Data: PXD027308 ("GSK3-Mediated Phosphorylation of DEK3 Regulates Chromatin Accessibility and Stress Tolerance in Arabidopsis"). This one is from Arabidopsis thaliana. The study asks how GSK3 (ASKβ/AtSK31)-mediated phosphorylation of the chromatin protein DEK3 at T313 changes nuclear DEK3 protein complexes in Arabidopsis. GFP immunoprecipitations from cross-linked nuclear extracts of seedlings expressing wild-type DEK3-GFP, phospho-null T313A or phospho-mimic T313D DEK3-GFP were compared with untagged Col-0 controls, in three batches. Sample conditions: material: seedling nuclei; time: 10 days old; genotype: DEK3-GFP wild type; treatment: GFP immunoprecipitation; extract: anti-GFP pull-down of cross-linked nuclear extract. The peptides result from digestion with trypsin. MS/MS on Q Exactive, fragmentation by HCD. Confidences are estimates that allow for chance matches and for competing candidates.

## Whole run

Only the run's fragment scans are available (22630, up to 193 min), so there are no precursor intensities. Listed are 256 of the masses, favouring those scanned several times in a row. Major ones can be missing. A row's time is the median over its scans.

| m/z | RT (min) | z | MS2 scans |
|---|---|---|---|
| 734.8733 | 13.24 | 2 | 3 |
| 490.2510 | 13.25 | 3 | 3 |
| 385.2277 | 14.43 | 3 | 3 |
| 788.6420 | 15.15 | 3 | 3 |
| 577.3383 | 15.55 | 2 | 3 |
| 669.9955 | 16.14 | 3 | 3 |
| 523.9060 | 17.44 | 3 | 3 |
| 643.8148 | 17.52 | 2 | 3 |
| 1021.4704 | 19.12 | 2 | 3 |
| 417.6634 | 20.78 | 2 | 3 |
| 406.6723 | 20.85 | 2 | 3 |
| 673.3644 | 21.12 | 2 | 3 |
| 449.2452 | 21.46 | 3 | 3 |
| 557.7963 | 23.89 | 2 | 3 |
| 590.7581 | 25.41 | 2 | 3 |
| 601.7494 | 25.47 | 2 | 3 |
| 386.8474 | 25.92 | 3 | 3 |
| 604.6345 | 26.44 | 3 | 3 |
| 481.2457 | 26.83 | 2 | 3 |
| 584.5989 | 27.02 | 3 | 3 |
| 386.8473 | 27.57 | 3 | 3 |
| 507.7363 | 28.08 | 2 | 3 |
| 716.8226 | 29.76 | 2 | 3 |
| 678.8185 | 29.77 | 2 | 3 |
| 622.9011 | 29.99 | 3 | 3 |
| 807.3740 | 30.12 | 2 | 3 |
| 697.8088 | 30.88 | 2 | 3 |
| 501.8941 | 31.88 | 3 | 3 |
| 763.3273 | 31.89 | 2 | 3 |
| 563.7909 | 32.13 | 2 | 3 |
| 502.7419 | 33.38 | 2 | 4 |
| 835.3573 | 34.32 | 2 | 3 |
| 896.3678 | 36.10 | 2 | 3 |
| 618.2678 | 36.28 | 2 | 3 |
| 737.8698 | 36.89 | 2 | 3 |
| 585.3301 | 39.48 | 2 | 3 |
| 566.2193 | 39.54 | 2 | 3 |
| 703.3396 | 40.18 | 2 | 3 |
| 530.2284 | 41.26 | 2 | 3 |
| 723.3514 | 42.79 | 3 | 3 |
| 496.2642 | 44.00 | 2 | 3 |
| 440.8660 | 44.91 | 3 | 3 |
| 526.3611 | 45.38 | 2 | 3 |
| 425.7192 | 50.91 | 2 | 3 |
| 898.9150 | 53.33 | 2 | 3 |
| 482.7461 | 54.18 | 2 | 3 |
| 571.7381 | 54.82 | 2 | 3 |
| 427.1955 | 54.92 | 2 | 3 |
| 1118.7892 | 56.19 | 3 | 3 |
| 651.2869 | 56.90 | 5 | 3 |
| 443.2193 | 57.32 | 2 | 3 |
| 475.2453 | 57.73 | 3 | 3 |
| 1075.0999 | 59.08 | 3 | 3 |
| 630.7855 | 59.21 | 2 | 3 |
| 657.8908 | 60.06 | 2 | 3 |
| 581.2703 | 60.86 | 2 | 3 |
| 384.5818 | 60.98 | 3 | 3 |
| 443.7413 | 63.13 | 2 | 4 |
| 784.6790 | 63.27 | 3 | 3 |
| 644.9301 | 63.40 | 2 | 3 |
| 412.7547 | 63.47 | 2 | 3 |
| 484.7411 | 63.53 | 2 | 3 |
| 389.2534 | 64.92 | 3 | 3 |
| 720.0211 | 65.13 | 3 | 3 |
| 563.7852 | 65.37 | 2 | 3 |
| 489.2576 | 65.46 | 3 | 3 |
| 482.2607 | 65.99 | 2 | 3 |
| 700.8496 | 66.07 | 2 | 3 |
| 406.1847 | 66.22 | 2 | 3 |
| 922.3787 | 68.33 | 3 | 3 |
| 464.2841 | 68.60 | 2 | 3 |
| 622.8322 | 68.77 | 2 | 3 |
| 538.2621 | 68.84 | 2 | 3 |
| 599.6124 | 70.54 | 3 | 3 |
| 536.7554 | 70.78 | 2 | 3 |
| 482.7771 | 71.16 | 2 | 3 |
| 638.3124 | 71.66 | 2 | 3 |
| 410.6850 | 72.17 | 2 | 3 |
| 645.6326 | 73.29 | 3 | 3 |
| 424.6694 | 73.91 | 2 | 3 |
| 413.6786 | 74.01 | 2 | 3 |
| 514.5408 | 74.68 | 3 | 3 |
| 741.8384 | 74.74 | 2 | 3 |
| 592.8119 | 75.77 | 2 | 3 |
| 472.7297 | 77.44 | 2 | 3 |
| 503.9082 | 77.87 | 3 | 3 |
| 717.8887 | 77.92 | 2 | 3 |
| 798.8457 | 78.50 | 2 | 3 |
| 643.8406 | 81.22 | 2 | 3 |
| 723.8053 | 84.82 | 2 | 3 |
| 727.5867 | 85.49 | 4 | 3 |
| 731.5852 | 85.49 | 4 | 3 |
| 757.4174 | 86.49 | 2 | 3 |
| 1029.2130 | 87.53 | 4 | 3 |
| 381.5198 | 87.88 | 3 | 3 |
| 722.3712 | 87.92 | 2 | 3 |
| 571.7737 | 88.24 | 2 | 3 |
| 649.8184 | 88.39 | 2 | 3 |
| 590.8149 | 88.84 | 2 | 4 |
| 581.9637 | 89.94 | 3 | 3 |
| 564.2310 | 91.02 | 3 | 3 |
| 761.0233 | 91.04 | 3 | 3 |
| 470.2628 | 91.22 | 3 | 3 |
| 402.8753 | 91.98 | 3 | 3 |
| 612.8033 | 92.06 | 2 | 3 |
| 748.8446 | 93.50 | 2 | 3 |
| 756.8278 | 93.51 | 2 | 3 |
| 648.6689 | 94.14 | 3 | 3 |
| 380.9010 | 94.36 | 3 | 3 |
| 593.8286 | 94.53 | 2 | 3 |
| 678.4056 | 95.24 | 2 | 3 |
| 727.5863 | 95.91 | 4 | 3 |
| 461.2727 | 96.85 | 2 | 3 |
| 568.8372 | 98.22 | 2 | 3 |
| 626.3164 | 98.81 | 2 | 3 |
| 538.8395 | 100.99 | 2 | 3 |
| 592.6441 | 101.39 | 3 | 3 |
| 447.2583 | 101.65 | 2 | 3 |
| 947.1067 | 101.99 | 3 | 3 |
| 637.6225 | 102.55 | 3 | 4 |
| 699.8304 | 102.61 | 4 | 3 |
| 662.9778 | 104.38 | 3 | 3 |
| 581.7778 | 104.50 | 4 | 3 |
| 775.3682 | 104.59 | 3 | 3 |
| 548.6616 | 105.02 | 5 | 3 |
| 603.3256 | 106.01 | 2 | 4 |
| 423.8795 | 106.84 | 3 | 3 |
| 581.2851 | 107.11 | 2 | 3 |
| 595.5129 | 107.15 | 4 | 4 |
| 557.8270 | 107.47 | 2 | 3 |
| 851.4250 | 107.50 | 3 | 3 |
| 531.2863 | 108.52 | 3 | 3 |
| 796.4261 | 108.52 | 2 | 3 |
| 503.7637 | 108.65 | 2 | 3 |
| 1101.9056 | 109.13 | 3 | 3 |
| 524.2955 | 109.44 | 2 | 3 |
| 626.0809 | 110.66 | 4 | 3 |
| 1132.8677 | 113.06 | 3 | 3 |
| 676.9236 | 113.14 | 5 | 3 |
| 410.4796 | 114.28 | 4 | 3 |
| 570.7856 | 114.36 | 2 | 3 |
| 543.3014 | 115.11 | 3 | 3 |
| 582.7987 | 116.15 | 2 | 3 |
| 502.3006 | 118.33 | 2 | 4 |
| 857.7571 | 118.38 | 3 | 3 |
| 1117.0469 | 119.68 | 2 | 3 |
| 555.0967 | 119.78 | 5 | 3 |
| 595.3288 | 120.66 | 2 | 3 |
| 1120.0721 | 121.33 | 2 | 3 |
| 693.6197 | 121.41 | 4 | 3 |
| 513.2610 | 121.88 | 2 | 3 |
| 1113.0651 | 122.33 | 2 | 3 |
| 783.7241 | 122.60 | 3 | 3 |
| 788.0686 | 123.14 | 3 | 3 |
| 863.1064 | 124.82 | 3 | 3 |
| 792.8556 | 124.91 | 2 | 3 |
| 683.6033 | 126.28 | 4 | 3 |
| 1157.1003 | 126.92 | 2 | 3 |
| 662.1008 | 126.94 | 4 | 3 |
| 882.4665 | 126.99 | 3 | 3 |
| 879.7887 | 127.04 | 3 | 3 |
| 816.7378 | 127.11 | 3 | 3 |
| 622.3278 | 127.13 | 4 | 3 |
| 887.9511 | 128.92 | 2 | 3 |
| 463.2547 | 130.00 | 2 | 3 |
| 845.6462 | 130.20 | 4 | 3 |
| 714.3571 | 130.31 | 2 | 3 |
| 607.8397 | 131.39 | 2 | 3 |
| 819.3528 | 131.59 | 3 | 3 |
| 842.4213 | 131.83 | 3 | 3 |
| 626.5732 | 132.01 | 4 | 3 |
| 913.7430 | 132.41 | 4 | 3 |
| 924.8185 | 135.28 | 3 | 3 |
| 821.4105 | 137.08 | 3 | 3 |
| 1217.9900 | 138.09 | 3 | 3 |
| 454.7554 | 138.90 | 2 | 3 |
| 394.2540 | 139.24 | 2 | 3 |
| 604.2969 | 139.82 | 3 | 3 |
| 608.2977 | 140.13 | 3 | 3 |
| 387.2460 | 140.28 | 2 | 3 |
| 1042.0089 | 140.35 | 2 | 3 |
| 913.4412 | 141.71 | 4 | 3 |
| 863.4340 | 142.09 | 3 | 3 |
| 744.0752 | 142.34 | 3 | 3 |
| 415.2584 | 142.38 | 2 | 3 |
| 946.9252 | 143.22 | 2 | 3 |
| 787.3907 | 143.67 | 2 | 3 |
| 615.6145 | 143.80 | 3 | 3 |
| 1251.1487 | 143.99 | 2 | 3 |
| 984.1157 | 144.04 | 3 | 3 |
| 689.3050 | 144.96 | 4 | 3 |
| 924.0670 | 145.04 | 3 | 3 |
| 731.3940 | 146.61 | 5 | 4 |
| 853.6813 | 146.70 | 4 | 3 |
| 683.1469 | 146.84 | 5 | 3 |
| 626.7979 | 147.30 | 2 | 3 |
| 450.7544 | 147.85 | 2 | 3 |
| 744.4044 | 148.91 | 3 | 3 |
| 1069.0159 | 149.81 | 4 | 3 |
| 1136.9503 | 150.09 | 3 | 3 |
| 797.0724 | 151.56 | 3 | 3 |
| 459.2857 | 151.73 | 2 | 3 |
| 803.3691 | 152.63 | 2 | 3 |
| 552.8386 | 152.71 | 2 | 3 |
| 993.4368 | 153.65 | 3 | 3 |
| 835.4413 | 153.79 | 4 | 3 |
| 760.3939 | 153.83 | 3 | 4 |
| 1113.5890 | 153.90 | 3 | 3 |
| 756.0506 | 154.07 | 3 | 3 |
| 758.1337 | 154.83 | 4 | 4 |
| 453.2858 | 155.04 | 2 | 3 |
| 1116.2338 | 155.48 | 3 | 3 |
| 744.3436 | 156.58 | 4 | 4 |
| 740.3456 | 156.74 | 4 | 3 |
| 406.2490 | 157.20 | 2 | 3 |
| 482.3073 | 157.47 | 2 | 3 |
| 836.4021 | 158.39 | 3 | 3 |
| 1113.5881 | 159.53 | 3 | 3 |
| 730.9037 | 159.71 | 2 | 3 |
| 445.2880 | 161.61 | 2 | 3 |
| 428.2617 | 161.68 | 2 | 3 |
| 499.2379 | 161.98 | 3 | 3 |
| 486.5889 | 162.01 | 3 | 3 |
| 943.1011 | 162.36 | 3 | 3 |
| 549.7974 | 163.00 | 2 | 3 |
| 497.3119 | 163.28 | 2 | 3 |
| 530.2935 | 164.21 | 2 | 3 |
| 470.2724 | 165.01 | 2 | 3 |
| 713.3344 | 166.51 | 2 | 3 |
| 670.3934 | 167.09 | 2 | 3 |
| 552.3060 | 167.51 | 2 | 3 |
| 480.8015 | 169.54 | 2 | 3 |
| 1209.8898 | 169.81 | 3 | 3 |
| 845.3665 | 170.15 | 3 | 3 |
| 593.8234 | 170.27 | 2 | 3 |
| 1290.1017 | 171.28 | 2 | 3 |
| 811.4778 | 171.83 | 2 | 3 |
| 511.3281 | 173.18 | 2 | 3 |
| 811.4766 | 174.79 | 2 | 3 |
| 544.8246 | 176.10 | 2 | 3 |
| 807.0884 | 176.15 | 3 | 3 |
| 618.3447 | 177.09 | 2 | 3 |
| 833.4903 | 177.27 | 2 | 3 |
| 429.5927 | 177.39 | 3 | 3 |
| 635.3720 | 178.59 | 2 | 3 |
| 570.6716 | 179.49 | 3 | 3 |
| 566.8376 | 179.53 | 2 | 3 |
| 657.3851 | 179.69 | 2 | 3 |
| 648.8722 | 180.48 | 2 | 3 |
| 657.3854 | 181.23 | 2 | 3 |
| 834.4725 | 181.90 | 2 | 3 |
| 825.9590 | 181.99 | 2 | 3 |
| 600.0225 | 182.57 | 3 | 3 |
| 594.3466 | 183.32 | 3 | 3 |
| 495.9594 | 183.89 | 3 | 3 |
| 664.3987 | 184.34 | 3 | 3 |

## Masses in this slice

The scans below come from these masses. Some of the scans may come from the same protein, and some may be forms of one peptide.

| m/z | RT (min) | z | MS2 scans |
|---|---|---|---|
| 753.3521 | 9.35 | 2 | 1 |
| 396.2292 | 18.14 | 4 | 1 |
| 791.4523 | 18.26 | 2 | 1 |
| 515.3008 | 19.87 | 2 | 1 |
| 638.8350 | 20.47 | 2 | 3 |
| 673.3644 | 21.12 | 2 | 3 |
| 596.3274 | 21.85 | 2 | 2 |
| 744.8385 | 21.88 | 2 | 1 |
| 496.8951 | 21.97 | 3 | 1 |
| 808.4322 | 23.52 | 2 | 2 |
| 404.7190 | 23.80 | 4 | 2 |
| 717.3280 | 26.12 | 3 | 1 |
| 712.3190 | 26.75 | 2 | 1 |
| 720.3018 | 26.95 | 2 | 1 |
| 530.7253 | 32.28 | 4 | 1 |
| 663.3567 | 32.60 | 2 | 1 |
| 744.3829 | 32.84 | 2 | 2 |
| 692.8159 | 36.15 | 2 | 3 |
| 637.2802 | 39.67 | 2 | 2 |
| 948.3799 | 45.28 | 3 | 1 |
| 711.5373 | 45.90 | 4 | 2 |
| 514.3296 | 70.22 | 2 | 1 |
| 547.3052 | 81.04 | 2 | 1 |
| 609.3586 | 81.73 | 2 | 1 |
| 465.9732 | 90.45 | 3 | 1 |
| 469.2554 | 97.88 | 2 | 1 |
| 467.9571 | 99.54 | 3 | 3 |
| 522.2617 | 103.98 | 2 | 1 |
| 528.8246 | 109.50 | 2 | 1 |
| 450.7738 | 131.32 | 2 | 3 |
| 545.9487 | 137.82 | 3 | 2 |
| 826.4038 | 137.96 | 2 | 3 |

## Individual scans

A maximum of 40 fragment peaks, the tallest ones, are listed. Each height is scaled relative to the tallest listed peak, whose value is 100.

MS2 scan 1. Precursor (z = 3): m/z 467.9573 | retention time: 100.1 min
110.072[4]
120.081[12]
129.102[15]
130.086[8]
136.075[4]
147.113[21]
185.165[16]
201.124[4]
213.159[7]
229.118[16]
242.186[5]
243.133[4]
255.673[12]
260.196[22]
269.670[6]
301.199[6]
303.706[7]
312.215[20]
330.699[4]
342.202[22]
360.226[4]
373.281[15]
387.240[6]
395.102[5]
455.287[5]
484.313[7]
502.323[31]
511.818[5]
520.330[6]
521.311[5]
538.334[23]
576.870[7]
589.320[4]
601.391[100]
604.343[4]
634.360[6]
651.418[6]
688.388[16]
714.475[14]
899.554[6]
Proposed peptide: VLK[+162.0528]NAIVEILK
ID confidence: 0.90
Close rivals: none
Source protein: DEK domain-containing chromatin-associated protein 3 (DEK3, Q9SUA1)
Fragment matches: 129.102 (y1-H2O); 130.086 (y1-NH3); 147.113 (y1); 185.165 (a2); 201.124 (internal-VE-CO); 213.159 (b2); 229.118 (internal-VE); 242.186 (y2-H2O); 243.133 (internal-EI); 260.196 (y2); 301.199 (y5^2); 342.202 (internal-IVE); 373.281 (y3); 455.287 (internal-IVEI); 484.313 (y4-H2O); 502.323 (y4); 589.320 (internal-LK[+162.0528]NA); 601.391 (y5); 688.388 (b5); 714.475 (y6); 899.554 (y8)

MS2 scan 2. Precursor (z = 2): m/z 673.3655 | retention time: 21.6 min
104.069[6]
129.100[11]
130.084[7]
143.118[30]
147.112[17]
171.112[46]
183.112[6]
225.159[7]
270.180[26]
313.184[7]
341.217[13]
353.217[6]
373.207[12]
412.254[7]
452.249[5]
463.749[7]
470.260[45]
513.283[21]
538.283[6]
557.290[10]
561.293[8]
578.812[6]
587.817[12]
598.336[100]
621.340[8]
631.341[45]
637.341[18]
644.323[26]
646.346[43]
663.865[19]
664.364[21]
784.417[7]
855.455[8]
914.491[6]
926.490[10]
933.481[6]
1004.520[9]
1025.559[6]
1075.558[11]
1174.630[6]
Proposed peptide: AVVAAK[+162.0528]SSPPEK
ID confidence: 0.90
Close rivals: none
Source protein: DEK domain-containing chromatin-associated protein 3 (DEK3, Q9SUA1)
Fragment matches: 129.100 (y1-H2O); 130.084 (y1-NH3); 143.118 (a2); 147.112 (y1); 171.112 (b2); 270.180 (b3); 341.217 (b4); 373.207 (y3); 412.254 (b5); 452.249 (y4-H2O); 470.260 (y4); 557.290 (y5); 644.323 (y6)

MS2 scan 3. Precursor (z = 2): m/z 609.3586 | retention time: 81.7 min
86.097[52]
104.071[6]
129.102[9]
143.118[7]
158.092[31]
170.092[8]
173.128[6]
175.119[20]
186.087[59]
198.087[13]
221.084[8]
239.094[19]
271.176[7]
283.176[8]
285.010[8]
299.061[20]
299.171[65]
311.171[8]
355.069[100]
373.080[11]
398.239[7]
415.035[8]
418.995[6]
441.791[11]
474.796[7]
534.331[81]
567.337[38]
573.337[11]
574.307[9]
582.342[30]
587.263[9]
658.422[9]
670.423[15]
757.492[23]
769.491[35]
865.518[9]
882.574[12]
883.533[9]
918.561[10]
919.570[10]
Proposed peptide: NAIVEILK[+162.0528]R
ID confidence: 0.65
Close rivals: something else (prob. 0.35)
Source protein: DEK domain-containing chromatin-associated protein 3 (DEK3, Q9SUA1), if the peptide is right
Fragment matches: 86.097 (Imm-L/I); 158.092 (a2); 175.119 (y1); 186.087 (b2); 271.176 (a3); 299.171 (b3); 398.239 (b4)

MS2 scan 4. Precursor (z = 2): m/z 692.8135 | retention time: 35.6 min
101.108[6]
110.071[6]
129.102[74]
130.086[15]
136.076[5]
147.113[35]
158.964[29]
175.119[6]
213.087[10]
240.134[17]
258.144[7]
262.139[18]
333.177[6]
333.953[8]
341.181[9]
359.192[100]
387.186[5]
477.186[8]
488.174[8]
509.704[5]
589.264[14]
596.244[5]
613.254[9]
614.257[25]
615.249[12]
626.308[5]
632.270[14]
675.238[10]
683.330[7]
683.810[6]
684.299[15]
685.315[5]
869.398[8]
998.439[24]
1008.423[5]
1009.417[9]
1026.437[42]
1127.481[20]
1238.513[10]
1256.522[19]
Proposed peptide: KEEENEN[-17.0265]GIPDK
ID confidence: 0.45
Close rivals: KEEEN[-17.0265]ENGIPDK (prob. 0.25); something else (prob. 0.30)
Source protein: DEK domain-containing chromatin-associated protein 3 (DEK3, Q9SUA1), if the peptide is right
Fragment matches (first sequence): 101.108 (a1); 129.102 (y1-H2O); 130.086 (y1-NH3); 147.113 (y1); 213.087 (internal-PD); 240.134 (b2-H2O); 258.144 (b2); 262.139 (y2); 341.181 (y3-H2O); 359.192 (y3); 387.186 (b3); 626.308 (y6); 683.810 (prec-H2O^2); 684.299 (prec-NH3^2); 869.398 (y8); 998.439 (y9); 1008.423 (b9-H2O); 1026.437 (b9); 1127.481 (y10); 1238.513 (b11); 1256.522 (y11)

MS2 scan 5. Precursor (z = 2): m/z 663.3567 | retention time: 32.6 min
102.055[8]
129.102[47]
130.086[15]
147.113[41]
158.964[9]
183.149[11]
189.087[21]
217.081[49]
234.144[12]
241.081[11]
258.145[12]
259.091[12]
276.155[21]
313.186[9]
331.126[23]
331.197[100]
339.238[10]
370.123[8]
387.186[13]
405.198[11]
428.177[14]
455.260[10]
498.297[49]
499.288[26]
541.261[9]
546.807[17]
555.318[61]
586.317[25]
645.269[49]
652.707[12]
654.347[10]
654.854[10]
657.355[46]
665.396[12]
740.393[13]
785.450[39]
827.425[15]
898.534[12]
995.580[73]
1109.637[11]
Proposed peptide: SENPIKASPAPSK
ID confidence: 0.99
Close rivals: none
Source protein: DEK domain-containing chromatin-associated protein 3 (DEK3, Q9SUA1)
Fragment matches: 102.055 (Imm-E); 129.102 (y1-H2O); 130.086 (y1-NH3); 147.113 (y1); 189.087 (a2); 217.081 (b2); 234.144 (y2); 313.186 (y3-H2O); 331.126 (b3); 331.197 (y3); 339.238 (internal-PIK); 428.177 (b4); 498.297 (y10^2); 499.288 (y5); 541.261 (b5); 546.807 (y11-NH3^2); 555.318 (y11^2); 586.317 (y6); 654.347 (prec-H2O^2); 654.854 (prec-H2O^2 iso1); 657.355 (y7); 740.393 (b7); 785.450 (y8); 827.425 (b8); 898.534 (y9); 995.580 (y10); 1109.637 (y11)

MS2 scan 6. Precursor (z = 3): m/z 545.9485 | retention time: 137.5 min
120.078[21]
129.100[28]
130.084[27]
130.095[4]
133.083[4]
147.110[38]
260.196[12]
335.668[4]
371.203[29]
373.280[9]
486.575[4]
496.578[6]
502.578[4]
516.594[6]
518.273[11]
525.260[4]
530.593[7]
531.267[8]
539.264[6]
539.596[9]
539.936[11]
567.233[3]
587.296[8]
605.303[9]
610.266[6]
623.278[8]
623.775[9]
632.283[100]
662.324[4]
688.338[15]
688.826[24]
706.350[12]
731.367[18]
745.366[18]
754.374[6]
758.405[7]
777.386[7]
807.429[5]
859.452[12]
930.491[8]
Proposed peptide: RVDFSTATFTDILK and a sodium ion in place of a proton (+21.982 Da), position not fixed by the fragments
ID confidence: 0.90
Close rivals: none
Source protein: DEK domain-containing chromatin-associated protein 3 (DEK3, Q9SUA1)
Fragment matches: 120.078 (b2-NH3^2); 130.084 (y1-NH3); 147.110 (y1); 260.196 (y2); 371.203 (b3); 373.280 (y3); 518.273 (b4); 587.296 (b5-H2O); 605.303 (b5); 623.278 (b11-H2O^2); 623.775 (b11-NH3^2); 632.283 (b11^2); 688.338 (b6-H2O); 688.826 (b12^2); 706.350 (b6); 731.367 (y13-H2O^2); 745.366 (b13^2); 758.405 (y6); 777.386 (b7); 859.452 (y7); 930.491 (y8)

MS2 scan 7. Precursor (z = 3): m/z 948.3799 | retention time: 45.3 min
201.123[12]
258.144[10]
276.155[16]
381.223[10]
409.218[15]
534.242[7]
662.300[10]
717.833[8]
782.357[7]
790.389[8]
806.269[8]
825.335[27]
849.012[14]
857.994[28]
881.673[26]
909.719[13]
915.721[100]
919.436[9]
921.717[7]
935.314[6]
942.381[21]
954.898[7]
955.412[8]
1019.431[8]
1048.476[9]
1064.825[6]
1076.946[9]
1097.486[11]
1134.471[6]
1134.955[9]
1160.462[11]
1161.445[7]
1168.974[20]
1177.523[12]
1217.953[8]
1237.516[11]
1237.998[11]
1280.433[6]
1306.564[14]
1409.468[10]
Proposed peptide: SLAHS[+79.9663]DDESEEEKEEEEKQEEEK
ID confidence: 0.98
Close rivals: none
Source protein: DEK domain-containing chromatin-associated protein 3 (DEK3, Q9SUA1)
Fragment matches: 201.123 (b2); 258.144 (y2-H2O); 276.155 (y2); 381.223 (a4); 409.218 (b4); 534.242 (y4); 662.300 (y5); 717.833 (y11^2); 782.357 (y12^2); 790.389 (y6); 806.269 (b7); 857.994 (y20^3); 881.673 (y21^3); 915.721 (prec-H3PO4^3); 919.436 (y7); 935.314 (b8); 942.381 (prec-H2O^3); 1019.431 (y16^2); 1048.476 (y8); 1076.946 (y17^2); 1134.471 (y18^2); 1168.974 (y19-H3PO4^2); 1177.523 (y9); 1217.953 (y19^2); 1237.516 (y20-H3PO4^2); 1280.433 (b11); 1306.564 (y10); 1409.468 (b12)

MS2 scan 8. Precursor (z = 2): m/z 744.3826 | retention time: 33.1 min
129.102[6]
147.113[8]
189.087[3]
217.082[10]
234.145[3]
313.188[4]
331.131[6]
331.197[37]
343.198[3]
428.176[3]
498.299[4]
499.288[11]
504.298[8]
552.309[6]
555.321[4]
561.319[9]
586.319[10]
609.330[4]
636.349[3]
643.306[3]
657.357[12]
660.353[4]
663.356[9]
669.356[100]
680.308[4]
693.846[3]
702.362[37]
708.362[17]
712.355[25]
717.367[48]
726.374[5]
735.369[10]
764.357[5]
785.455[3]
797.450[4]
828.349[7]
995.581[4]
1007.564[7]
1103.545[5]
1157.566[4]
Proposed peptide: unidentified

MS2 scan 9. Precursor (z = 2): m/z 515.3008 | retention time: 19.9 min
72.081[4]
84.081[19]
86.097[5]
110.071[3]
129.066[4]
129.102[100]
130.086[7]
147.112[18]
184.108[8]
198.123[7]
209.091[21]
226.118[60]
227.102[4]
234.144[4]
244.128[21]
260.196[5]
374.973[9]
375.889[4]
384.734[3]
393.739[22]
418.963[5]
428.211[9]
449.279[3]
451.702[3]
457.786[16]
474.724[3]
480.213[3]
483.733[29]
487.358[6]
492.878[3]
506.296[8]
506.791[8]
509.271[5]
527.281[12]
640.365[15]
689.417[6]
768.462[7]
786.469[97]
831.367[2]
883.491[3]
Proposed peptide: DKPSDKVLK
ID confidence: 0.99
Close rivals: none
Source protein: DEK domain-containing chromatin-associated protein 3 (DEK3, Q9SUA1)
Fragment matches: 72.081 (Imm-V); 84.081 (Imm-K-NH3); 86.097 (Imm-L/I); 129.102 (y1-H2O); 130.086 (y1-NH3); 147.112 (y1); 226.118 (b2-H2O); 227.102 (b2-NH3); 244.128 (b2); 260.196 (y2); 384.734 (y7-H2O^2); 393.739 (y7^2); 428.211 (b4); 457.786 (y8^2); 487.358 (y4); 506.296 (prec-H2O^2); 506.791 (prec-NH3^2); 527.281 (internal-PSDKV); 640.365 (internal-PSDKVL); 689.417 (y6); 768.462 (y7-H2O); 786.469 (y7); 883.491 (b8)

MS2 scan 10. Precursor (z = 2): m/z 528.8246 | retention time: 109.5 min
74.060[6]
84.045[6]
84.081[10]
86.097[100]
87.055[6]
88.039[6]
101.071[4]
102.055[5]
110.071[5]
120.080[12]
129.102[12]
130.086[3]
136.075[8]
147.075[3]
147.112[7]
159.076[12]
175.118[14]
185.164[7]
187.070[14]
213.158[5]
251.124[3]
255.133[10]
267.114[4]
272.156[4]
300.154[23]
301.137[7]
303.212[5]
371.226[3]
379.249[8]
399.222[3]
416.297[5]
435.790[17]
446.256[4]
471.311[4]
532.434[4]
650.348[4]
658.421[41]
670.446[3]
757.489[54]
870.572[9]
Proposed peptide: N[+0.9840]AIVEILKR
ID confidence: 0.99
Close rivals: none
Source protein: DEK domain-containing chromatin-associated protein 3 (DEK3, Q9SUA1)
Fragment matches: 84.045 (Imm-E-H2O); 84.081 (Imm-K-NH3); 86.097 (Imm-L/I); 88.039 (a1); 102.055 (Imm-E); 159.076 (a2); 175.118 (y1); 185.164 (internal-IV-CO); 187.070 (b2); 213.158 (internal-IV); 272.156 (a3); 300.154 (b3); 303.212 (y2); 371.226 (a4); 379.249 (y6^2); 399.222 (b4); 416.297 (y3); 435.790 (y7^2); 471.311 (y8^2); 658.421 (y5); 757.489 (y6); 870.572 (y7)

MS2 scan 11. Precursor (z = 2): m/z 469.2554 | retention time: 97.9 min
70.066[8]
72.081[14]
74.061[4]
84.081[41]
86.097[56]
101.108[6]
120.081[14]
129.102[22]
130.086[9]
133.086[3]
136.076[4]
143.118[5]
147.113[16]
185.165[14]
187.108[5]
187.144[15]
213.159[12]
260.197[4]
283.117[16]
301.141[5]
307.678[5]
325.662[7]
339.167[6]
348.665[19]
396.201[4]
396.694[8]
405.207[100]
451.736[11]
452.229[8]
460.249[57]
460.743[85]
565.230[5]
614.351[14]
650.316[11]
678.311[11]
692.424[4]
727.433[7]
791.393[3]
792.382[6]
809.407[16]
Proposed peptide: not identified

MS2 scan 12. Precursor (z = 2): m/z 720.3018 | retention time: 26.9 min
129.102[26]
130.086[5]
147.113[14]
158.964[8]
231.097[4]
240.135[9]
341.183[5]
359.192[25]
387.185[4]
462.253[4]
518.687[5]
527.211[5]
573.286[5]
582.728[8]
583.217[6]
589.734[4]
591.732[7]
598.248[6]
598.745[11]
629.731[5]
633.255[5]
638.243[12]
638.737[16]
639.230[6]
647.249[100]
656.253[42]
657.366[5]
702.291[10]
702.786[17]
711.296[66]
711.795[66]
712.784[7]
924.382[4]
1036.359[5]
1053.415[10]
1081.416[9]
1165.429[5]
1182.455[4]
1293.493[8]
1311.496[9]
Proposed peptide: KEEENENGIPDK, carrying a calcium ion in place of two protons (+37.947 Da) at an undetermined site
ID confidence: 0.90
Close rivals: none
Source protein: DEK domain-containing chromatin-associated protein 3 (DEK3, Q9SUA1)
Fragment matches: 129.102 (y1-H2O); 130.086 (y1-NH3); 147.113 (y1); 240.135 (b2-H2O); 341.183 (y3-H2O); 359.192 (y3); 387.185 (b3); 527.211 (y9^2); 582.728 (y10-H2O^2); 583.217 (y10-NH3^2); 589.734 (b10^2); 591.732 (y10^2); 638.243 (b11-H2O^2); 638.737 (b11-NH3^2); 647.249 (b11^2); 656.253 (y11^2); 711.296 (prec-H2O^2); 711.795 (prec-NH3^2); 1053.415 (y9); 1081.416 (b9); 1165.429 (y10-NH3); 1182.455 (y10); 1293.493 (b11); 1311.496 (y11)

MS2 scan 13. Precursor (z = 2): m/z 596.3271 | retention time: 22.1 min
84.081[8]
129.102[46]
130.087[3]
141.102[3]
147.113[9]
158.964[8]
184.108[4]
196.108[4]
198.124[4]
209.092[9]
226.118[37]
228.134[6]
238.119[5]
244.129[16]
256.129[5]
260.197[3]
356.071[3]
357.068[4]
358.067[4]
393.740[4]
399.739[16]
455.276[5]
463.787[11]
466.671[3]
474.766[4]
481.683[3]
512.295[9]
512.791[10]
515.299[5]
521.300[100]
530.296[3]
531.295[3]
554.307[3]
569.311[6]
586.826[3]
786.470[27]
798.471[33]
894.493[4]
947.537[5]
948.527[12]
Proposed peptide: DKPSDK[+162.0528]VLK
ID confidence: 0.35
Close rivals: something else (prob. 0.65)
Source protein: DEK domain-containing chromatin-associated protein 3 (DEK3, Q9SUA1), if the peptide is right
Fragment matches: 84.081 (Imm-K-NH3); 129.102 (y1-H2O); 130.087 (y1-NH3); 147.113 (y1); 226.118 (b2-H2O); 244.129 (b2); 260.197 (y2); 474.766 (y7^2); 530.296 (y8-NH3^2); 948.527 (y7)

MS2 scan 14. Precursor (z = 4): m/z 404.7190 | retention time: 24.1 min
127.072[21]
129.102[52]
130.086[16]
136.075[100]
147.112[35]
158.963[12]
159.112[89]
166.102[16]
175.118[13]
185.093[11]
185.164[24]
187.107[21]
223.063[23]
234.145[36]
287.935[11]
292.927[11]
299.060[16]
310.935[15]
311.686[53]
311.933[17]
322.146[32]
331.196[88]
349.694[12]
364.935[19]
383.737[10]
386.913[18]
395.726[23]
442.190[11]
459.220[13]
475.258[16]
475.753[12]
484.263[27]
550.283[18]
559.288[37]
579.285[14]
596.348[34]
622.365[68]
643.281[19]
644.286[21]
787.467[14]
Proposed peptide: KSENPIK[+162.0528]ASPAPSK
ID confidence: 0.30
Close rivals: something else (prob. 0.70)
Source protein: DEK domain-containing chromatin-associated protein 3 (DEK3, Q9SUA1), if the peptide is right
Fragment matches: 129.102 (y1-H2O); 130.086 (y1-NH3); 147.112 (y1); 166.102 (y3^2); 234.145 (y2); 331.196 (y3); 442.190 (b4-NH3); 459.220 (b4); 550.283 (b9-H2O^2); 559.288 (b9^2)

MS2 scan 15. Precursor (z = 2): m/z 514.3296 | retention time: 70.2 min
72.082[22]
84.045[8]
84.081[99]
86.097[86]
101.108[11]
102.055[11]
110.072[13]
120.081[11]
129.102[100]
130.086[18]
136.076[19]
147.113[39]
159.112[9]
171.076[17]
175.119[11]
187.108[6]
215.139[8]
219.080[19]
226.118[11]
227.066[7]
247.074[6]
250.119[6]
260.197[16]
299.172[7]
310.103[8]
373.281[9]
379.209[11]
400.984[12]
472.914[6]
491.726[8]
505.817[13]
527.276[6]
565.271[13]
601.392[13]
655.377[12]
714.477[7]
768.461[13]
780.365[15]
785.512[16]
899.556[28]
Relative to scan 1, the neutral mass is about 374.21 Da lighter. Recurring here: scan 1's y1, y2, y3, y5, y6 and y8.
Proposed peptide: KNAIVEILK
ID confidence: 0.99
Close rivals: none
Source protein: DEK domain-containing chromatin-associated protein 3 (DEK3, Q9SUA1)
Fragment matches: 72.082 (Imm-V); 84.045 (Imm-E-H2O); 84.081 (Imm-K-NH3); 86.097 (Imm-L/I); 101.108 (a1); 102.055 (Imm-E); 129.102 (y1-H2O); 130.086 (y1-NH3); 147.113 (y1); 226.118 (b2-NH3); 260.197 (y2); 299.172 (internal-NAI); 373.281 (y3); 505.817 (prec-NH3^2); 601.392 (y5); 655.377 (b6); 714.477 (y6); 768.461 (b7); 785.512 (y7); 899.556 (y8)

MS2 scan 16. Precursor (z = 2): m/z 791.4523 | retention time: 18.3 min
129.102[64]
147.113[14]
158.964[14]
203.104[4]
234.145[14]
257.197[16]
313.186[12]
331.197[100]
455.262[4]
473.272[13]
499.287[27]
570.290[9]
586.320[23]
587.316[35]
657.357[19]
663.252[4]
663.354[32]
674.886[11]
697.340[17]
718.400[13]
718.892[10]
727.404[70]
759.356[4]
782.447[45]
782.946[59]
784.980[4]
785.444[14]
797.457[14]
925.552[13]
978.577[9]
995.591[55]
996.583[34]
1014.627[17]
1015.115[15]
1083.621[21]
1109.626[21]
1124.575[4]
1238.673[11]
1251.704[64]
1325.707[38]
Against scan 5, the neutral mass is about 256.19 Da heavier. Recurring here: scan 5's y2, y3, y5, y6, y7, y8, y10 and y11. Moved by the same mass: scan 5's b2 to 473.272 (b4 here), b3 to 587.316 (b5 here), b5 to 797.457 (b7 here), b7 to 996.583 (b9 here), b8 to 1083.621 (b10 here).
Proposed peptide: KKSENPIKASPAPSK
ID confidence: 0.99
Close rivals: none
Source protein: DEK domain-containing chromatin-associated protein 3 (DEK3, Q9SUA1)
Fragment matches: 129.102 (y1-H2O); 147.113 (y1); 234.145 (y2); 257.197 (b2); 313.186 (y3-H2O); 331.197 (y3); 455.262 (b4-H2O); 473.272 (b4); 499.287 (y5); 570.290 (b5-NH3); 586.320 (y6); 587.316 (b5); 657.357 (y7); 663.354 (y13^2); 674.886 (b13^2); 718.400 (b14^2); 718.892 (y14-NH3^2); 727.404 (y14^2); 782.447 (prec-H2O^2); 782.946 (prec-NH3^2); 785.444 (y8); 797.457 (b7); 925.552 (b8); 978.577 (b9-H2O); 995.591 (y10); 996.583 (b9); 1083.621 (b10); 1109.626 (y11); 1238.673 (y12); 1251.704 (b12); 1325.707 (y13)

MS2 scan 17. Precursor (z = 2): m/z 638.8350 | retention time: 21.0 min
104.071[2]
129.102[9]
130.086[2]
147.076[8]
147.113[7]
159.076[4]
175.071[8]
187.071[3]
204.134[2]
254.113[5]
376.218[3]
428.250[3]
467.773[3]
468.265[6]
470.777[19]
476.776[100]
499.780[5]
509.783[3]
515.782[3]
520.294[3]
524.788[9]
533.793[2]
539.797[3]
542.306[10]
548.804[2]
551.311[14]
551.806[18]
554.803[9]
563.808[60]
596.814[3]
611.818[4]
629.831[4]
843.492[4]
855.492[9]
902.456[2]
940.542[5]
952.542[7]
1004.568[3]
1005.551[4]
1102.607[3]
Proposed peptide: SSPPEK[+162.0528]ITQK
ID confidence: 0.35
Close rivals: something else (prob. 0.65)
Source protein: DEK domain-containing chromatin-associated protein 3 (DEK3, Q9SUA1), if the peptide is right
Fragment matches: 129.102 (y1-H2O); 130.086 (y1-NH3); 147.076 (a2); 147.113 (y1); 175.071 (b2); 254.113 (b3-H2O); 376.218 (y3); 551.806 (y8^2); 629.831 (prec-H2O^2); 1005.551 (y7); 1102.607 (y8)

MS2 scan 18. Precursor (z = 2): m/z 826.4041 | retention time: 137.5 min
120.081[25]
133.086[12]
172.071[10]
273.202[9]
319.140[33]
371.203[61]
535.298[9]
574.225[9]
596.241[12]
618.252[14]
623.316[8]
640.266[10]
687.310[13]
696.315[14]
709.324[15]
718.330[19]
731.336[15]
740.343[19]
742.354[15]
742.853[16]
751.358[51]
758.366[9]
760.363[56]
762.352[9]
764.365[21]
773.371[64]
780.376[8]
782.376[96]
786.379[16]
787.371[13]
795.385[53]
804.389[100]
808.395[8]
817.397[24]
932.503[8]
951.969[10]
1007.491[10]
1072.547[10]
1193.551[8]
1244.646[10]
Proposed peptide: no peptide assigned

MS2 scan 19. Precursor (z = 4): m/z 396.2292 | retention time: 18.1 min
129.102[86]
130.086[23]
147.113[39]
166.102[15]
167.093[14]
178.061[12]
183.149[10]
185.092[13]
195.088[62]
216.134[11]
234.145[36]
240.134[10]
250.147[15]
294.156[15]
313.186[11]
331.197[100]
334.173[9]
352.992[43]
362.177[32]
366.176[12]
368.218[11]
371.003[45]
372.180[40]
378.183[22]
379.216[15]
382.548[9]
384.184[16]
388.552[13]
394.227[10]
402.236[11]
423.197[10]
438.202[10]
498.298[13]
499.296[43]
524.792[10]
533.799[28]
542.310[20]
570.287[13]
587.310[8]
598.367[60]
Same neutral mass as scan 16, in a different charge state and at about the same time. Recurring here: that scan's b5, y1, y2 and y3.
Proposed peptide: KKSENPIKASPAPSK
ID confidence: 0.99
Close rivals: none
Source protein: DEK domain-containing chromatin-associated protein 3 (DEK3, Q9SUA1)
Fragment matches: 129.102 (b2^2); 130.086 (y1-NH3); 147.113 (y1); 166.102 (y3^2); 185.092 (internal-SP); 216.134 (y2-H2O); 234.145 (y2); 250.147 (y5^2); 313.186 (y3-H2O); 331.197 (y3); 334.173 (b6-NH3^2); 394.227 (b11^3); 402.236 (y4); 498.298 (y10^2); 533.799 (b10-NH3^2); 542.310 (b10^2); 570.287 (b5-NH3); 587.310 (b5)

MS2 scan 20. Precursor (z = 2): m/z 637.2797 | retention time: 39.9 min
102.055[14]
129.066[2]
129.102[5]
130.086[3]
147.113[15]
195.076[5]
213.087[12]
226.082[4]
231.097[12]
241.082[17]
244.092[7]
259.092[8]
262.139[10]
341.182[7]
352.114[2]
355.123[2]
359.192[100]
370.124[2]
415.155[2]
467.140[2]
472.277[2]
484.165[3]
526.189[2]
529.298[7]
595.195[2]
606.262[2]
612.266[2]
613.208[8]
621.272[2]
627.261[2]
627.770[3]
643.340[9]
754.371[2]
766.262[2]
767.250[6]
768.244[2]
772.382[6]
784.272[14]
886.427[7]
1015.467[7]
Proposed peptide: EEENENGIPDK
ID confidence: 0.99
Close rivals: none
Source protein: DEK domain-containing chromatin-associated protein 3 (DEK3, Q9SUA1) (or a close relative)
Fragment matches: 102.055 (a1); 129.102 (y1-H2O); 130.086 (y1-NH3); 147.113 (y1); 213.087 (internal-PD); 226.082 (internal-EN-H2O); 231.097 (a2); 241.082 (b2-H2O); 244.092 (internal-EN); 259.092 (b2); 262.139 (y2); 341.182 (y3-H2O); 359.192 (y3); 370.124 (b3-H2O); 415.155 (internal-NENG); 472.277 (y4); 484.165 (b4-H2O); 529.298 (y5); 613.208 (b5-H2O); 643.340 (y6); 754.371 (y7-H2O); 772.382 (y7); 784.272 (b7-H2O); 886.427 (y8); 1015.467 (y9)

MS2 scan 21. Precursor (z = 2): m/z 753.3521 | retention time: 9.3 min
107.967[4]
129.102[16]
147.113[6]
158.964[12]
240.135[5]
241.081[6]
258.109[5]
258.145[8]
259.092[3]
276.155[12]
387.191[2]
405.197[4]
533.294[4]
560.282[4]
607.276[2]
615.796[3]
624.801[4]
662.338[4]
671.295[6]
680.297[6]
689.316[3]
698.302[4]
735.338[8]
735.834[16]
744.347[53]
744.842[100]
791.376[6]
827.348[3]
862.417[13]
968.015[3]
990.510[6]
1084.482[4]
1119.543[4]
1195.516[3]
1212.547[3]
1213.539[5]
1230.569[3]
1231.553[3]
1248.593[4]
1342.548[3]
Proposed peptide: QEEEKAEEKEEK
ID confidence: 0.99
Close rivals: none
Source protein: DEK domain-containing chromatin-associated protein 3 (DEK3, Q9SUA1)
Fragment matches: 129.102 (y1-H2O); 147.113 (y1); 241.081 (b2-NH3); 258.109 (b2); 258.145 (y2-H2O); 259.092 (internal-EE); 276.155 (y2); 387.191 (y3-H2O); 405.197 (y3); 533.294 (y4); 560.282 (y9^2); 615.796 (y10-H2O^2); 624.801 (y10^2); 662.338 (y5); 671.295 (b11-H2O^2); 680.297 (b11^2); 689.316 (y11^2); 698.302 (b6-NH3); 744.347 (prec-H2O^2); 744.842 (prec-NH3^2); 791.376 (y6); 827.348 (b7-NH3); 862.417 (y7); 990.510 (y8); 1084.482 (b9-NH3); 1119.543 (y9); 1212.547 (b10-H2O); 1213.539 (b10-NH3); 1231.553 (y10-NH3); 1248.593 (y10); 1342.548 (b11-NH3)

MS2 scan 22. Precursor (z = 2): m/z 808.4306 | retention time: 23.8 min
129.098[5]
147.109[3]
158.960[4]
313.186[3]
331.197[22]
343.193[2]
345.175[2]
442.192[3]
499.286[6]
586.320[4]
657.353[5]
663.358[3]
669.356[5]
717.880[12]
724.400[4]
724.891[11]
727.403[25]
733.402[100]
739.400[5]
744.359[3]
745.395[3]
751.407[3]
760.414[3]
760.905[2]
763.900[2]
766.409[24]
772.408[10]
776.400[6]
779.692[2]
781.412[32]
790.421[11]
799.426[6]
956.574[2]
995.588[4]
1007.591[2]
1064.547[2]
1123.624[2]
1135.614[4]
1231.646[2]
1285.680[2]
Proposed peptide: KSENPIK[+162.0528]ASPAPSK
ID confidence: 0.35
Close rivals: K[+162.0528]SENPIKASPAPSK (prob. 0.05); something else (prob. 0.60)
Source protein: DEK domain-containing chromatin-associated protein 3 (DEK3, Q9SUA1), if the peptide is right
Fragment matches (first sequence): 313.186 (y3-H2O); 331.197 (y3); 345.175 (b3); 442.192 (b4-NH3); 499.286 (y5); 586.320 (y6); 657.353 (y7); 669.356 (b6); 799.426 (prec-H2O^2); 1285.680 (b11)

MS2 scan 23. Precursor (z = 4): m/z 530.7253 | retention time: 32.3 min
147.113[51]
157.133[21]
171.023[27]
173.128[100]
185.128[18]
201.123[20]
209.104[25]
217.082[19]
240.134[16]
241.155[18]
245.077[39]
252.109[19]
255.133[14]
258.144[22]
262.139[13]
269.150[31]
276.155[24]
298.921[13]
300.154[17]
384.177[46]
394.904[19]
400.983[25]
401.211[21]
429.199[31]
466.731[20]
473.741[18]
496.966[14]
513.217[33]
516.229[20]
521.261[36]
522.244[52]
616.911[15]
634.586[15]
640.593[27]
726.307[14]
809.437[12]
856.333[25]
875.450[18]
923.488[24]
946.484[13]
Compared with scan 7, the neutral mass is about 723.25 Da lighter. The peaks in common include scan 7's b2 and y2. Shifted by that mass, divided by the ion's charge: scan 7's y19^2 to 856.333 (y14^2 here), y20^3 to 616.911 (y15^3 here), y21^3 to 640.593 (y16^3 here).
Proposed peptide: SLAHSDDESEEEKEEEEK
ID confidence: 0.90
Close rivals: none
Source protein: DEK domain-containing chromatin-associated protein 3 (DEK3, Q9SUA1)
Fragment matches: 147.113 (y1); 173.128 (a2); 201.123 (b2); 258.144 (y2-H2O); 276.155 (y2); 516.229 (y4-H2O); 616.911 (y15^3); 640.593 (y16^3); 726.307 (b7); 856.333 (y14^2)

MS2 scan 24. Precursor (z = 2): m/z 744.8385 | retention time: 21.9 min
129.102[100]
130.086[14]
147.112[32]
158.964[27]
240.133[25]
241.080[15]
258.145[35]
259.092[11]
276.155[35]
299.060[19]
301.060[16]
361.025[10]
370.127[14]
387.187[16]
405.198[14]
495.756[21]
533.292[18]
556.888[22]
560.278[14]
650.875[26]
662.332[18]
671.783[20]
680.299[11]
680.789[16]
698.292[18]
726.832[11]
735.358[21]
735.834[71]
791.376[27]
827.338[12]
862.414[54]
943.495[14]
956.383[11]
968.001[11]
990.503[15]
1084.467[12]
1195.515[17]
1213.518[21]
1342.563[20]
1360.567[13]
Compared with scan 21, this peptide measures about 17.03 Da lighter. The peaks in common include scan 21's y2, y3, y4, y5, y6, y7, y8 and y9^2. Shifted by that mass, divided by the ion's charge: scan 21's b2 to 241.080, b11^2 to 671.783.
Proposed peptide: [-17.0265]-QEEEKAEEKEEK
ID confidence: 0.99
Close rivals: none
Source protein: DEK domain-containing chromatin-associated protein 3 (DEK3, Q9SUA1)
Fragment matches: 129.102 (y1-H2O); 130.086 (y1-NH3); 147.112 (y1); 241.080 (b2); 258.145 (y2-H2O); 259.092 (internal-EE); 276.155 (y2); 370.127 (b3); 387.187 (y3-H2O); 405.198 (y3); 495.756 (y8^2); 533.292 (y4); 560.278 (y9^2); 662.332 (y5); 671.783 (b11^2); 698.292 (b6); 735.834 (prec-H2O^2); 791.376 (y6); 827.338 (b7); 862.414 (y7); 956.383 (b8); 990.503 (y8); 1084.467 (b9); 1195.515 (b10-H2O); 1213.518 (b10); 1342.563 (b11)

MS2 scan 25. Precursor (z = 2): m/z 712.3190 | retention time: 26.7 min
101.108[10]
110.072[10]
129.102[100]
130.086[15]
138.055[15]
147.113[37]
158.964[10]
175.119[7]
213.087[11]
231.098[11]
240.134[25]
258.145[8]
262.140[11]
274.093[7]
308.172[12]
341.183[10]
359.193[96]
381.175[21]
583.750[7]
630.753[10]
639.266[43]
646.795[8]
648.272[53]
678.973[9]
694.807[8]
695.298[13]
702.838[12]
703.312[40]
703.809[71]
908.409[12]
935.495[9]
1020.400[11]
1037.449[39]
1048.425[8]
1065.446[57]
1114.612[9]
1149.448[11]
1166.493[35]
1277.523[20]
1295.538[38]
Relative to scan 12, the neutral mass is about 15.97 Da lighter. Recurring here: that scan's y1 and y3. Shifted by that mass, divided by the ion's charge: that scan's b9 to 1065.446, b11 to 1277.523, b11^2 to 639.266, y9 to 1037.449, y10 to 1166.493.
Proposed peptide: KEEENENGIPDK and a sodium ion in place of a proton (+21.982 Da), position not fixed by the fragments
ID confidence: 0.90
Close rivals: none
Source protein: DEK domain-containing chromatin-associated protein 3 (DEK3, Q9SUA1)
Fragment matches: 101.108 (a1); 129.102 (y1-H2O); 130.086 (y1-NH3); 147.113 (y1); 213.087 (internal-PD); 240.134 (b2-H2O); 258.145 (b2); 262.140 (y2); 341.183 (y3-H2O); 359.193 (y3); 583.750 (y10^2); 630.753 (b11-NH3^2); 639.266 (b11^2); 648.272 (y11^2); 703.312 (prec-H2O^2); 703.809 (prec-NH3^2); 908.409 (y8); 1037.449 (y9); 1048.425 (b9-NH3); 1065.446 (b9); 1166.493 (y10); 1277.523 (b11); 1295.538 (y11)

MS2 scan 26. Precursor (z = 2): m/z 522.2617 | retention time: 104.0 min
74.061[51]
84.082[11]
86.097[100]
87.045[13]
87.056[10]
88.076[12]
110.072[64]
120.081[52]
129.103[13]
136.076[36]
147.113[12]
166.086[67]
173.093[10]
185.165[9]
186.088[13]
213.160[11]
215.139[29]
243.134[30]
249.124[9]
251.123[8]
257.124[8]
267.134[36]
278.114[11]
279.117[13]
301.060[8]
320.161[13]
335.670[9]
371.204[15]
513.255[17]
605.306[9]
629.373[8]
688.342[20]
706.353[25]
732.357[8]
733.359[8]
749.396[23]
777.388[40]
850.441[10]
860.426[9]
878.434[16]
Against scan 6, the neutral mass is about 592.31 Da lighter. Recurring here: scan 6's b3, b5, b6 and b7. Shifted by that mass: that scan's y6 to 166.086 (y1 here), y7 to 267.134 (y2 here).
Proposed peptide: RVDFSTATF
ID confidence: 0.99
Close rivals: none
Source protein: DEK domain-containing chromatin-associated protein 3 (DEK3, Q9SUA1)
Fragment matches: 74.061 (Imm-T); 120.081 (Imm-F); 166.086 (y1); 249.124 (y2-H2O); 267.134 (y2); 320.161 (y3-H2O); 371.204 (b3); 513.255 (prec-H2O^2); 605.306 (b5); 688.342 (b6-H2O); 706.353 (b6); 749.396 (a7); 777.388 (b7); 850.441 (a8); 860.426 (b8-H2O); 878.434 (b8)

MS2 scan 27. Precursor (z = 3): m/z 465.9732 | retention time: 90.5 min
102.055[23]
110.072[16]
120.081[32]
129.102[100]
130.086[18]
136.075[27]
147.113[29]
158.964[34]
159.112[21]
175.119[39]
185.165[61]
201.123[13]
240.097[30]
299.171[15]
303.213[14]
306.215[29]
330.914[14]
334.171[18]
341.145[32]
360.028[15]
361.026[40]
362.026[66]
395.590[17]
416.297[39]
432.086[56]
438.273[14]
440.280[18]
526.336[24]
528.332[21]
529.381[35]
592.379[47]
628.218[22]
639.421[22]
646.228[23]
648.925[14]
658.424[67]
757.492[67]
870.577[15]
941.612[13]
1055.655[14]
Against scan 10, the neutral mass is about 339.26 Da heavier. Shared peaks include that scan's y1, y2, y3, y5, y6 and y7. Moved by the same mass: scan 10's b2 to 526.336 (b5 here), b3 to 639.421 (b6 here).
Proposed peptide: VLKNAIVEILKR
ID confidence: 0.99
Close rivals: none
Source protein: DEK domain-containing chromatin-associated protein 3 (DEK3, Q9SUA1)
Fragment matches: 102.055 (Imm-E); 175.119 (y1); 185.165 (a2); 299.171 (internal-NAI); 303.213 (y2); 416.297 (y3); 438.273 (b4-NH3); 526.336 (b5); 528.332 (y9^2); 529.381 (y4); 592.379 (y10^2); 639.421 (b6); 648.925 (y11^2); 658.424 (y5); 757.492 (y6); 870.577 (y7); 941.612 (y8); 1055.655 (y9)

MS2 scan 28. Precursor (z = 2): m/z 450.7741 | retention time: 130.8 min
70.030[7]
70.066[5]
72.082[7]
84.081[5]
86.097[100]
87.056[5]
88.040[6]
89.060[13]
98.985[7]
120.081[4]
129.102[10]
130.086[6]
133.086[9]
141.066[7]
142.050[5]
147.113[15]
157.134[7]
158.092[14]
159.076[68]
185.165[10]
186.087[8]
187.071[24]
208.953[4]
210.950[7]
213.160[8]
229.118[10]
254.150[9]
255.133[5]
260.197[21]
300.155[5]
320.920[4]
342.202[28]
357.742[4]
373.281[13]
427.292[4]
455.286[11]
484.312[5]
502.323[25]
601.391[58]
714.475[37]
Compared with scan 10, this peptide measures about 156.10 Da lighter. Recurring here: scan 10's b2 and b3. Shifted by that mass: that scan's y2 to 147.113 (y1 here), y3 to 260.197 (y2 here), y5 to 502.323 (y4 here), y6 to 601.391 (y5 here), y7 to 714.475 (y6 here).
Proposed peptide: N[+0.9840]AIVEILK
ID confidence: 0.98
Close rivals: none
Source protein: DEK domain-containing chromatin-associated protein 3 (DEK3, Q9SUA1)
Fragment matches: 72.082 (Imm-V); 84.081 (Imm-K-NH3); 86.097 (Imm-L/I); 88.040 (a1); 129.102 (y1-H2O); 130.086 (y1-NH3); 147.113 (y1); 159.076 (a2); 185.165 (internal-IV-CO); 187.071 (b2); 213.160 (internal-IV); 229.118 (internal-VE); 260.197 (y2); 300.155 (b3); 342.202 (internal-IVE); 357.742 (y6^2); 373.281 (y3); 455.286 (internal-IVEI); 484.312 (y4-H2O); 502.323 (y4); 601.391 (y5); 714.475 (y6)

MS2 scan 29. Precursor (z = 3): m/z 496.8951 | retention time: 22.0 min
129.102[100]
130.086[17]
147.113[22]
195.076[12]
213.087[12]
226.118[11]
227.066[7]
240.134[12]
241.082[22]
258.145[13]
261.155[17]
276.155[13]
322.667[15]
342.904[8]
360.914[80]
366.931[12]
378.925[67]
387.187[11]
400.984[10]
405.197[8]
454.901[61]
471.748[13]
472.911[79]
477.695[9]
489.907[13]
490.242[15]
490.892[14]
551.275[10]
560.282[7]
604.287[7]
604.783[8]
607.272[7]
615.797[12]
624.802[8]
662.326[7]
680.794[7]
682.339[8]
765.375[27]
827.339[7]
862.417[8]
Same neutral mass as scan 24, in a different charge state and at about the same time. Recurring here: that scan's b2, b7, y1, y2, y3, y5, y7 and y9^2.
Proposed peptide: [-17.0265]-QEEEKAEEKEEK
ID confidence: 0.99
Close rivals: none
Source protein: DEK domain-containing chromatin-associated protein 3 (DEK3, Q9SUA1)
Fragment matches: 129.102 (y1-H2O); 130.086 (y1-NH3); 147.113 (y1); 213.087 (a2); 241.082 (b2); 258.145 (y2-H2O); 276.155 (y2); 322.667 (y5-H2O^2); 387.187 (y3-H2O); 405.197 (y3); 490.892 (prec-H2O^3); 551.275 (y9-H2O^2); 560.282 (y9^2); 607.272 (b10^2); 615.797 (y10-H2O^2); 624.802 (y10^2); 662.326 (y5); 827.339 (b7); 862.417 (y7)

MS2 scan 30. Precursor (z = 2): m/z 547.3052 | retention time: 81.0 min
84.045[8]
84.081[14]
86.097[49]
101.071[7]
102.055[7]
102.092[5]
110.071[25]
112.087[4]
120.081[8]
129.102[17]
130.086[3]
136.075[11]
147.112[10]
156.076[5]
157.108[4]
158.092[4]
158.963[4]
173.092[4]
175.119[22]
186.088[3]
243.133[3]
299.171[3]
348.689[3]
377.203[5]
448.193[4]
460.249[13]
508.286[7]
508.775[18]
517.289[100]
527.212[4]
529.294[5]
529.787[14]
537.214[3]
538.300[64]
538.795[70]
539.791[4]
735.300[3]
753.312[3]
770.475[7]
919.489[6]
Proposed peptide: none found

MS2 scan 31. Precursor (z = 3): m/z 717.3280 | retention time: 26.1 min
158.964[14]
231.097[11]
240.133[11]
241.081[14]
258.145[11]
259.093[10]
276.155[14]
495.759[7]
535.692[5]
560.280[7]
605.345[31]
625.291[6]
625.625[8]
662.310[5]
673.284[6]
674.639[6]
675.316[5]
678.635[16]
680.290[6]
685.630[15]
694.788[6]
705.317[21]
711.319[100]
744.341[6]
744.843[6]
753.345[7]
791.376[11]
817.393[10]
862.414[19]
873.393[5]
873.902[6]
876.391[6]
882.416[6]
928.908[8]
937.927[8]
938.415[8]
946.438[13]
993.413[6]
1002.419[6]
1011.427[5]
Against scan 21, the neutral mass is about 644.27 Da heavier. Shared peaks include that scan's y2, y6, y7 and y9^2. Moved by the same mass, divided by the ion's charge: that scan's b11^2 to 1002.419 (b16^2 here).
Proposed peptide: EEEEKQEEEKAEEKEEK
ID confidence: 0.99
Close rivals: none
Source protein: DEK domain-containing chromatin-associated protein 3 (DEK3, Q9SUA1)
Fragment matches: 231.097 (a2); 241.081 (b2-H2O); 258.145 (y2-H2O); 259.093 (b2); 276.155 (y2); 495.759 (y8^2); 560.280 (y9^2); 680.290 (b11^2); 711.319 (prec-H2O^3); 744.341 (y12-H2O^2); 744.843 (y12-NH3^2); 753.345 (y12^2); 791.376 (y6); 817.393 (y13^2); 862.414 (y7); 873.393 (b14^2); 873.902 (b14^2 iso1); 928.908 (b15-H2O^2); 946.438 (y15^2); 993.413 (b16-H2O^2); 1002.419 (b16^2)

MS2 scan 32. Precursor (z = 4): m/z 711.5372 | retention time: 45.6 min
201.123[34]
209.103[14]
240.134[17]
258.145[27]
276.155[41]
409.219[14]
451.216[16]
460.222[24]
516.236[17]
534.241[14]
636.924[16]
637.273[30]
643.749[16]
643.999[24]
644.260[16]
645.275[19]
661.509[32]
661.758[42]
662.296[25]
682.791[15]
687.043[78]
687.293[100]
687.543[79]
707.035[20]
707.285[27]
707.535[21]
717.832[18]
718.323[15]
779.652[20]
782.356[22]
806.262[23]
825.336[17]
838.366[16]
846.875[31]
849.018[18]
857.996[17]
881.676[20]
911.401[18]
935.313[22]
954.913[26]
The same neutral mass as scan 7, in a different charge state and at about the same time. Shared peaks include scan 7's b8, y2, y4, y5, y11^2, y12^2, y20^3 and y21^3.
Proposed peptide: SLAHS[+79.9663]DDESEEEKEEEEKQEEEK
ID confidence: 0.90
Close rivals: none
Source protein: DEK domain-containing chromatin-associated protein 3 (DEK3, Q9SUA1)
Fragment matches: 201.123 (b2); 209.103 (internal-AH); 258.145 (y2-H2O); 276.155 (y2); 409.219 (b4); 451.216 (y7-H2O^2); 460.222 (y7^2); 534.241 (y4); 643.749 (y20^4); 643.999 (y20^4 iso1); 645.275 (y5-NH3); 661.509 (y21^4); 661.758 (y21^4 iso1); 662.296 (y5); 687.043 (prec-H3PO4^4); 687.293 (prec-H3PO4^4 iso1); 687.543 (prec-H3PO4^4 iso2); 707.035 (prec-H2O^4); 707.285 (prec-NH3^4); 707.535 (prec-NH3^4 iso1); 717.832 (y11^2); 782.356 (y12^2); 838.366 (y13-NH3^2); 846.875 (y13^2); 857.996 (y20^3); 881.676 (y21^3); 911.401 (y14^2); 935.313 (b8); 954.913 (y15^2)

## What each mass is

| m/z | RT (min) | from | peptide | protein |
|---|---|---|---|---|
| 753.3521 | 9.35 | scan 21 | QEEEKAEEKEEK | DEK3 |
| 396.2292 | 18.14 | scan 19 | KKSENPIKASPAPSK | DEK3 |
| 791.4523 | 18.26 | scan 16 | KKSENPIKASPAPSK | DEK3 |
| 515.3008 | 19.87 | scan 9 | DKPSDKVLK | DEK3 |
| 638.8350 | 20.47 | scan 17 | SSPPEK[+162.0528]ITQK (only a guess) | DEK3, if the peptide is right |
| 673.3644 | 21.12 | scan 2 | AVVAAK[+162.0528]SSPPEK | DEK3 |
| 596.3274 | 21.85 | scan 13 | DKPSDK[+162.0528]VLK (only a guess) | DEK3, if the peptide is right |
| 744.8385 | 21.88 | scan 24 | [-17.0265]-QEEEKAEEKEEK | DEK3 |
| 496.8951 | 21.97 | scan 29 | [-17.0265]-QEEEKAEEKEEK | DEK3 |
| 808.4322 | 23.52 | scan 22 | KSENPIK[+162.0528]ASPAPSK (only a guess) | DEK3, if the peptide is right |
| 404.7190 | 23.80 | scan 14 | KSENPIK[+162.0528]ASPAPSK (only a guess) | DEK3, if the peptide is right |
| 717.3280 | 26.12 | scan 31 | EEEEKQEEEKAEEKEEK | DEK3 |
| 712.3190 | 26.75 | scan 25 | KEEENENGIPDK with a sodium ion in place of a proton (+21.982 Da) (unlocalised) | DEK3 |
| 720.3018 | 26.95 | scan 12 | KEEENENGIPDK with a calcium ion in place of two protons (+37.947 Da) (unlocalised) | DEK3 |
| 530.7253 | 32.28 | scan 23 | SLAHSDDESEEEKEEEEK | DEK3 |
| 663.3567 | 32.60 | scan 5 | SENPIKASPAPSK | DEK3 |
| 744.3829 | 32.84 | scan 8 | unassigned | - |
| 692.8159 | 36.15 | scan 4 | KEEENEN[-17.0265]GIPDK (only a guess) | DEK3, if the peptide is right |
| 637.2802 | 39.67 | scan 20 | EEENENGIPDK | DEK3 (or a close relative) |
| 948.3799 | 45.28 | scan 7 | SLAHS[+79.9663]DDESEEEKEEEEKQEEEK | DEK3 |
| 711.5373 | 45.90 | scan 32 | SLAHS[+79.9663]DDESEEEKEEEEKQEEEK | DEK3 |
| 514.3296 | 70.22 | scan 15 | KNAIVEILK | DEK3 |
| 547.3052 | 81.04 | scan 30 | unassigned | - |
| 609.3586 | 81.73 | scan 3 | NAIVEILK[+162.0528]R (uncertain) | DEK3, if the peptide is right |
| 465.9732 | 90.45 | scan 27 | VLKNAIVEILKR | DEK3 |
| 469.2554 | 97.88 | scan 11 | unassigned | - |
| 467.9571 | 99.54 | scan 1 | VLK[+162.0528]NAIVEILK | DEK3 |
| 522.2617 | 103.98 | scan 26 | RVDFSTATF | DEK3 |
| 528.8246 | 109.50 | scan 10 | N[+0.9840]AIVEILKR | DEK3 |
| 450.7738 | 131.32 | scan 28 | N[+0.9840]AIVEILK | DEK3 |
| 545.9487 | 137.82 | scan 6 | RVDFSTATFTDILK and a sodium ion in place of a proton (+21.982 Da), position not fixed by the fragments | DEK3 |
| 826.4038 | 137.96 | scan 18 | unassigned | - |

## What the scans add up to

- Scans 1, 2, 5, 6, 7, 9, 10, 12, 15, 16, 19, 20, 21, 23, 24, 25, 26, 27, 28, 29, 31 and 32: 17 peptides of DEK domain-containing chromatin-associated protein 3 (DEK3, Q9SUA1). These scans cover residues 515-556, 606-617, 645-659 and 675-705 of its 763 residues. 1 of the peptides could also come from a close relative. Scans 3, 4, 13, 14, 17 and 22 may belong here too.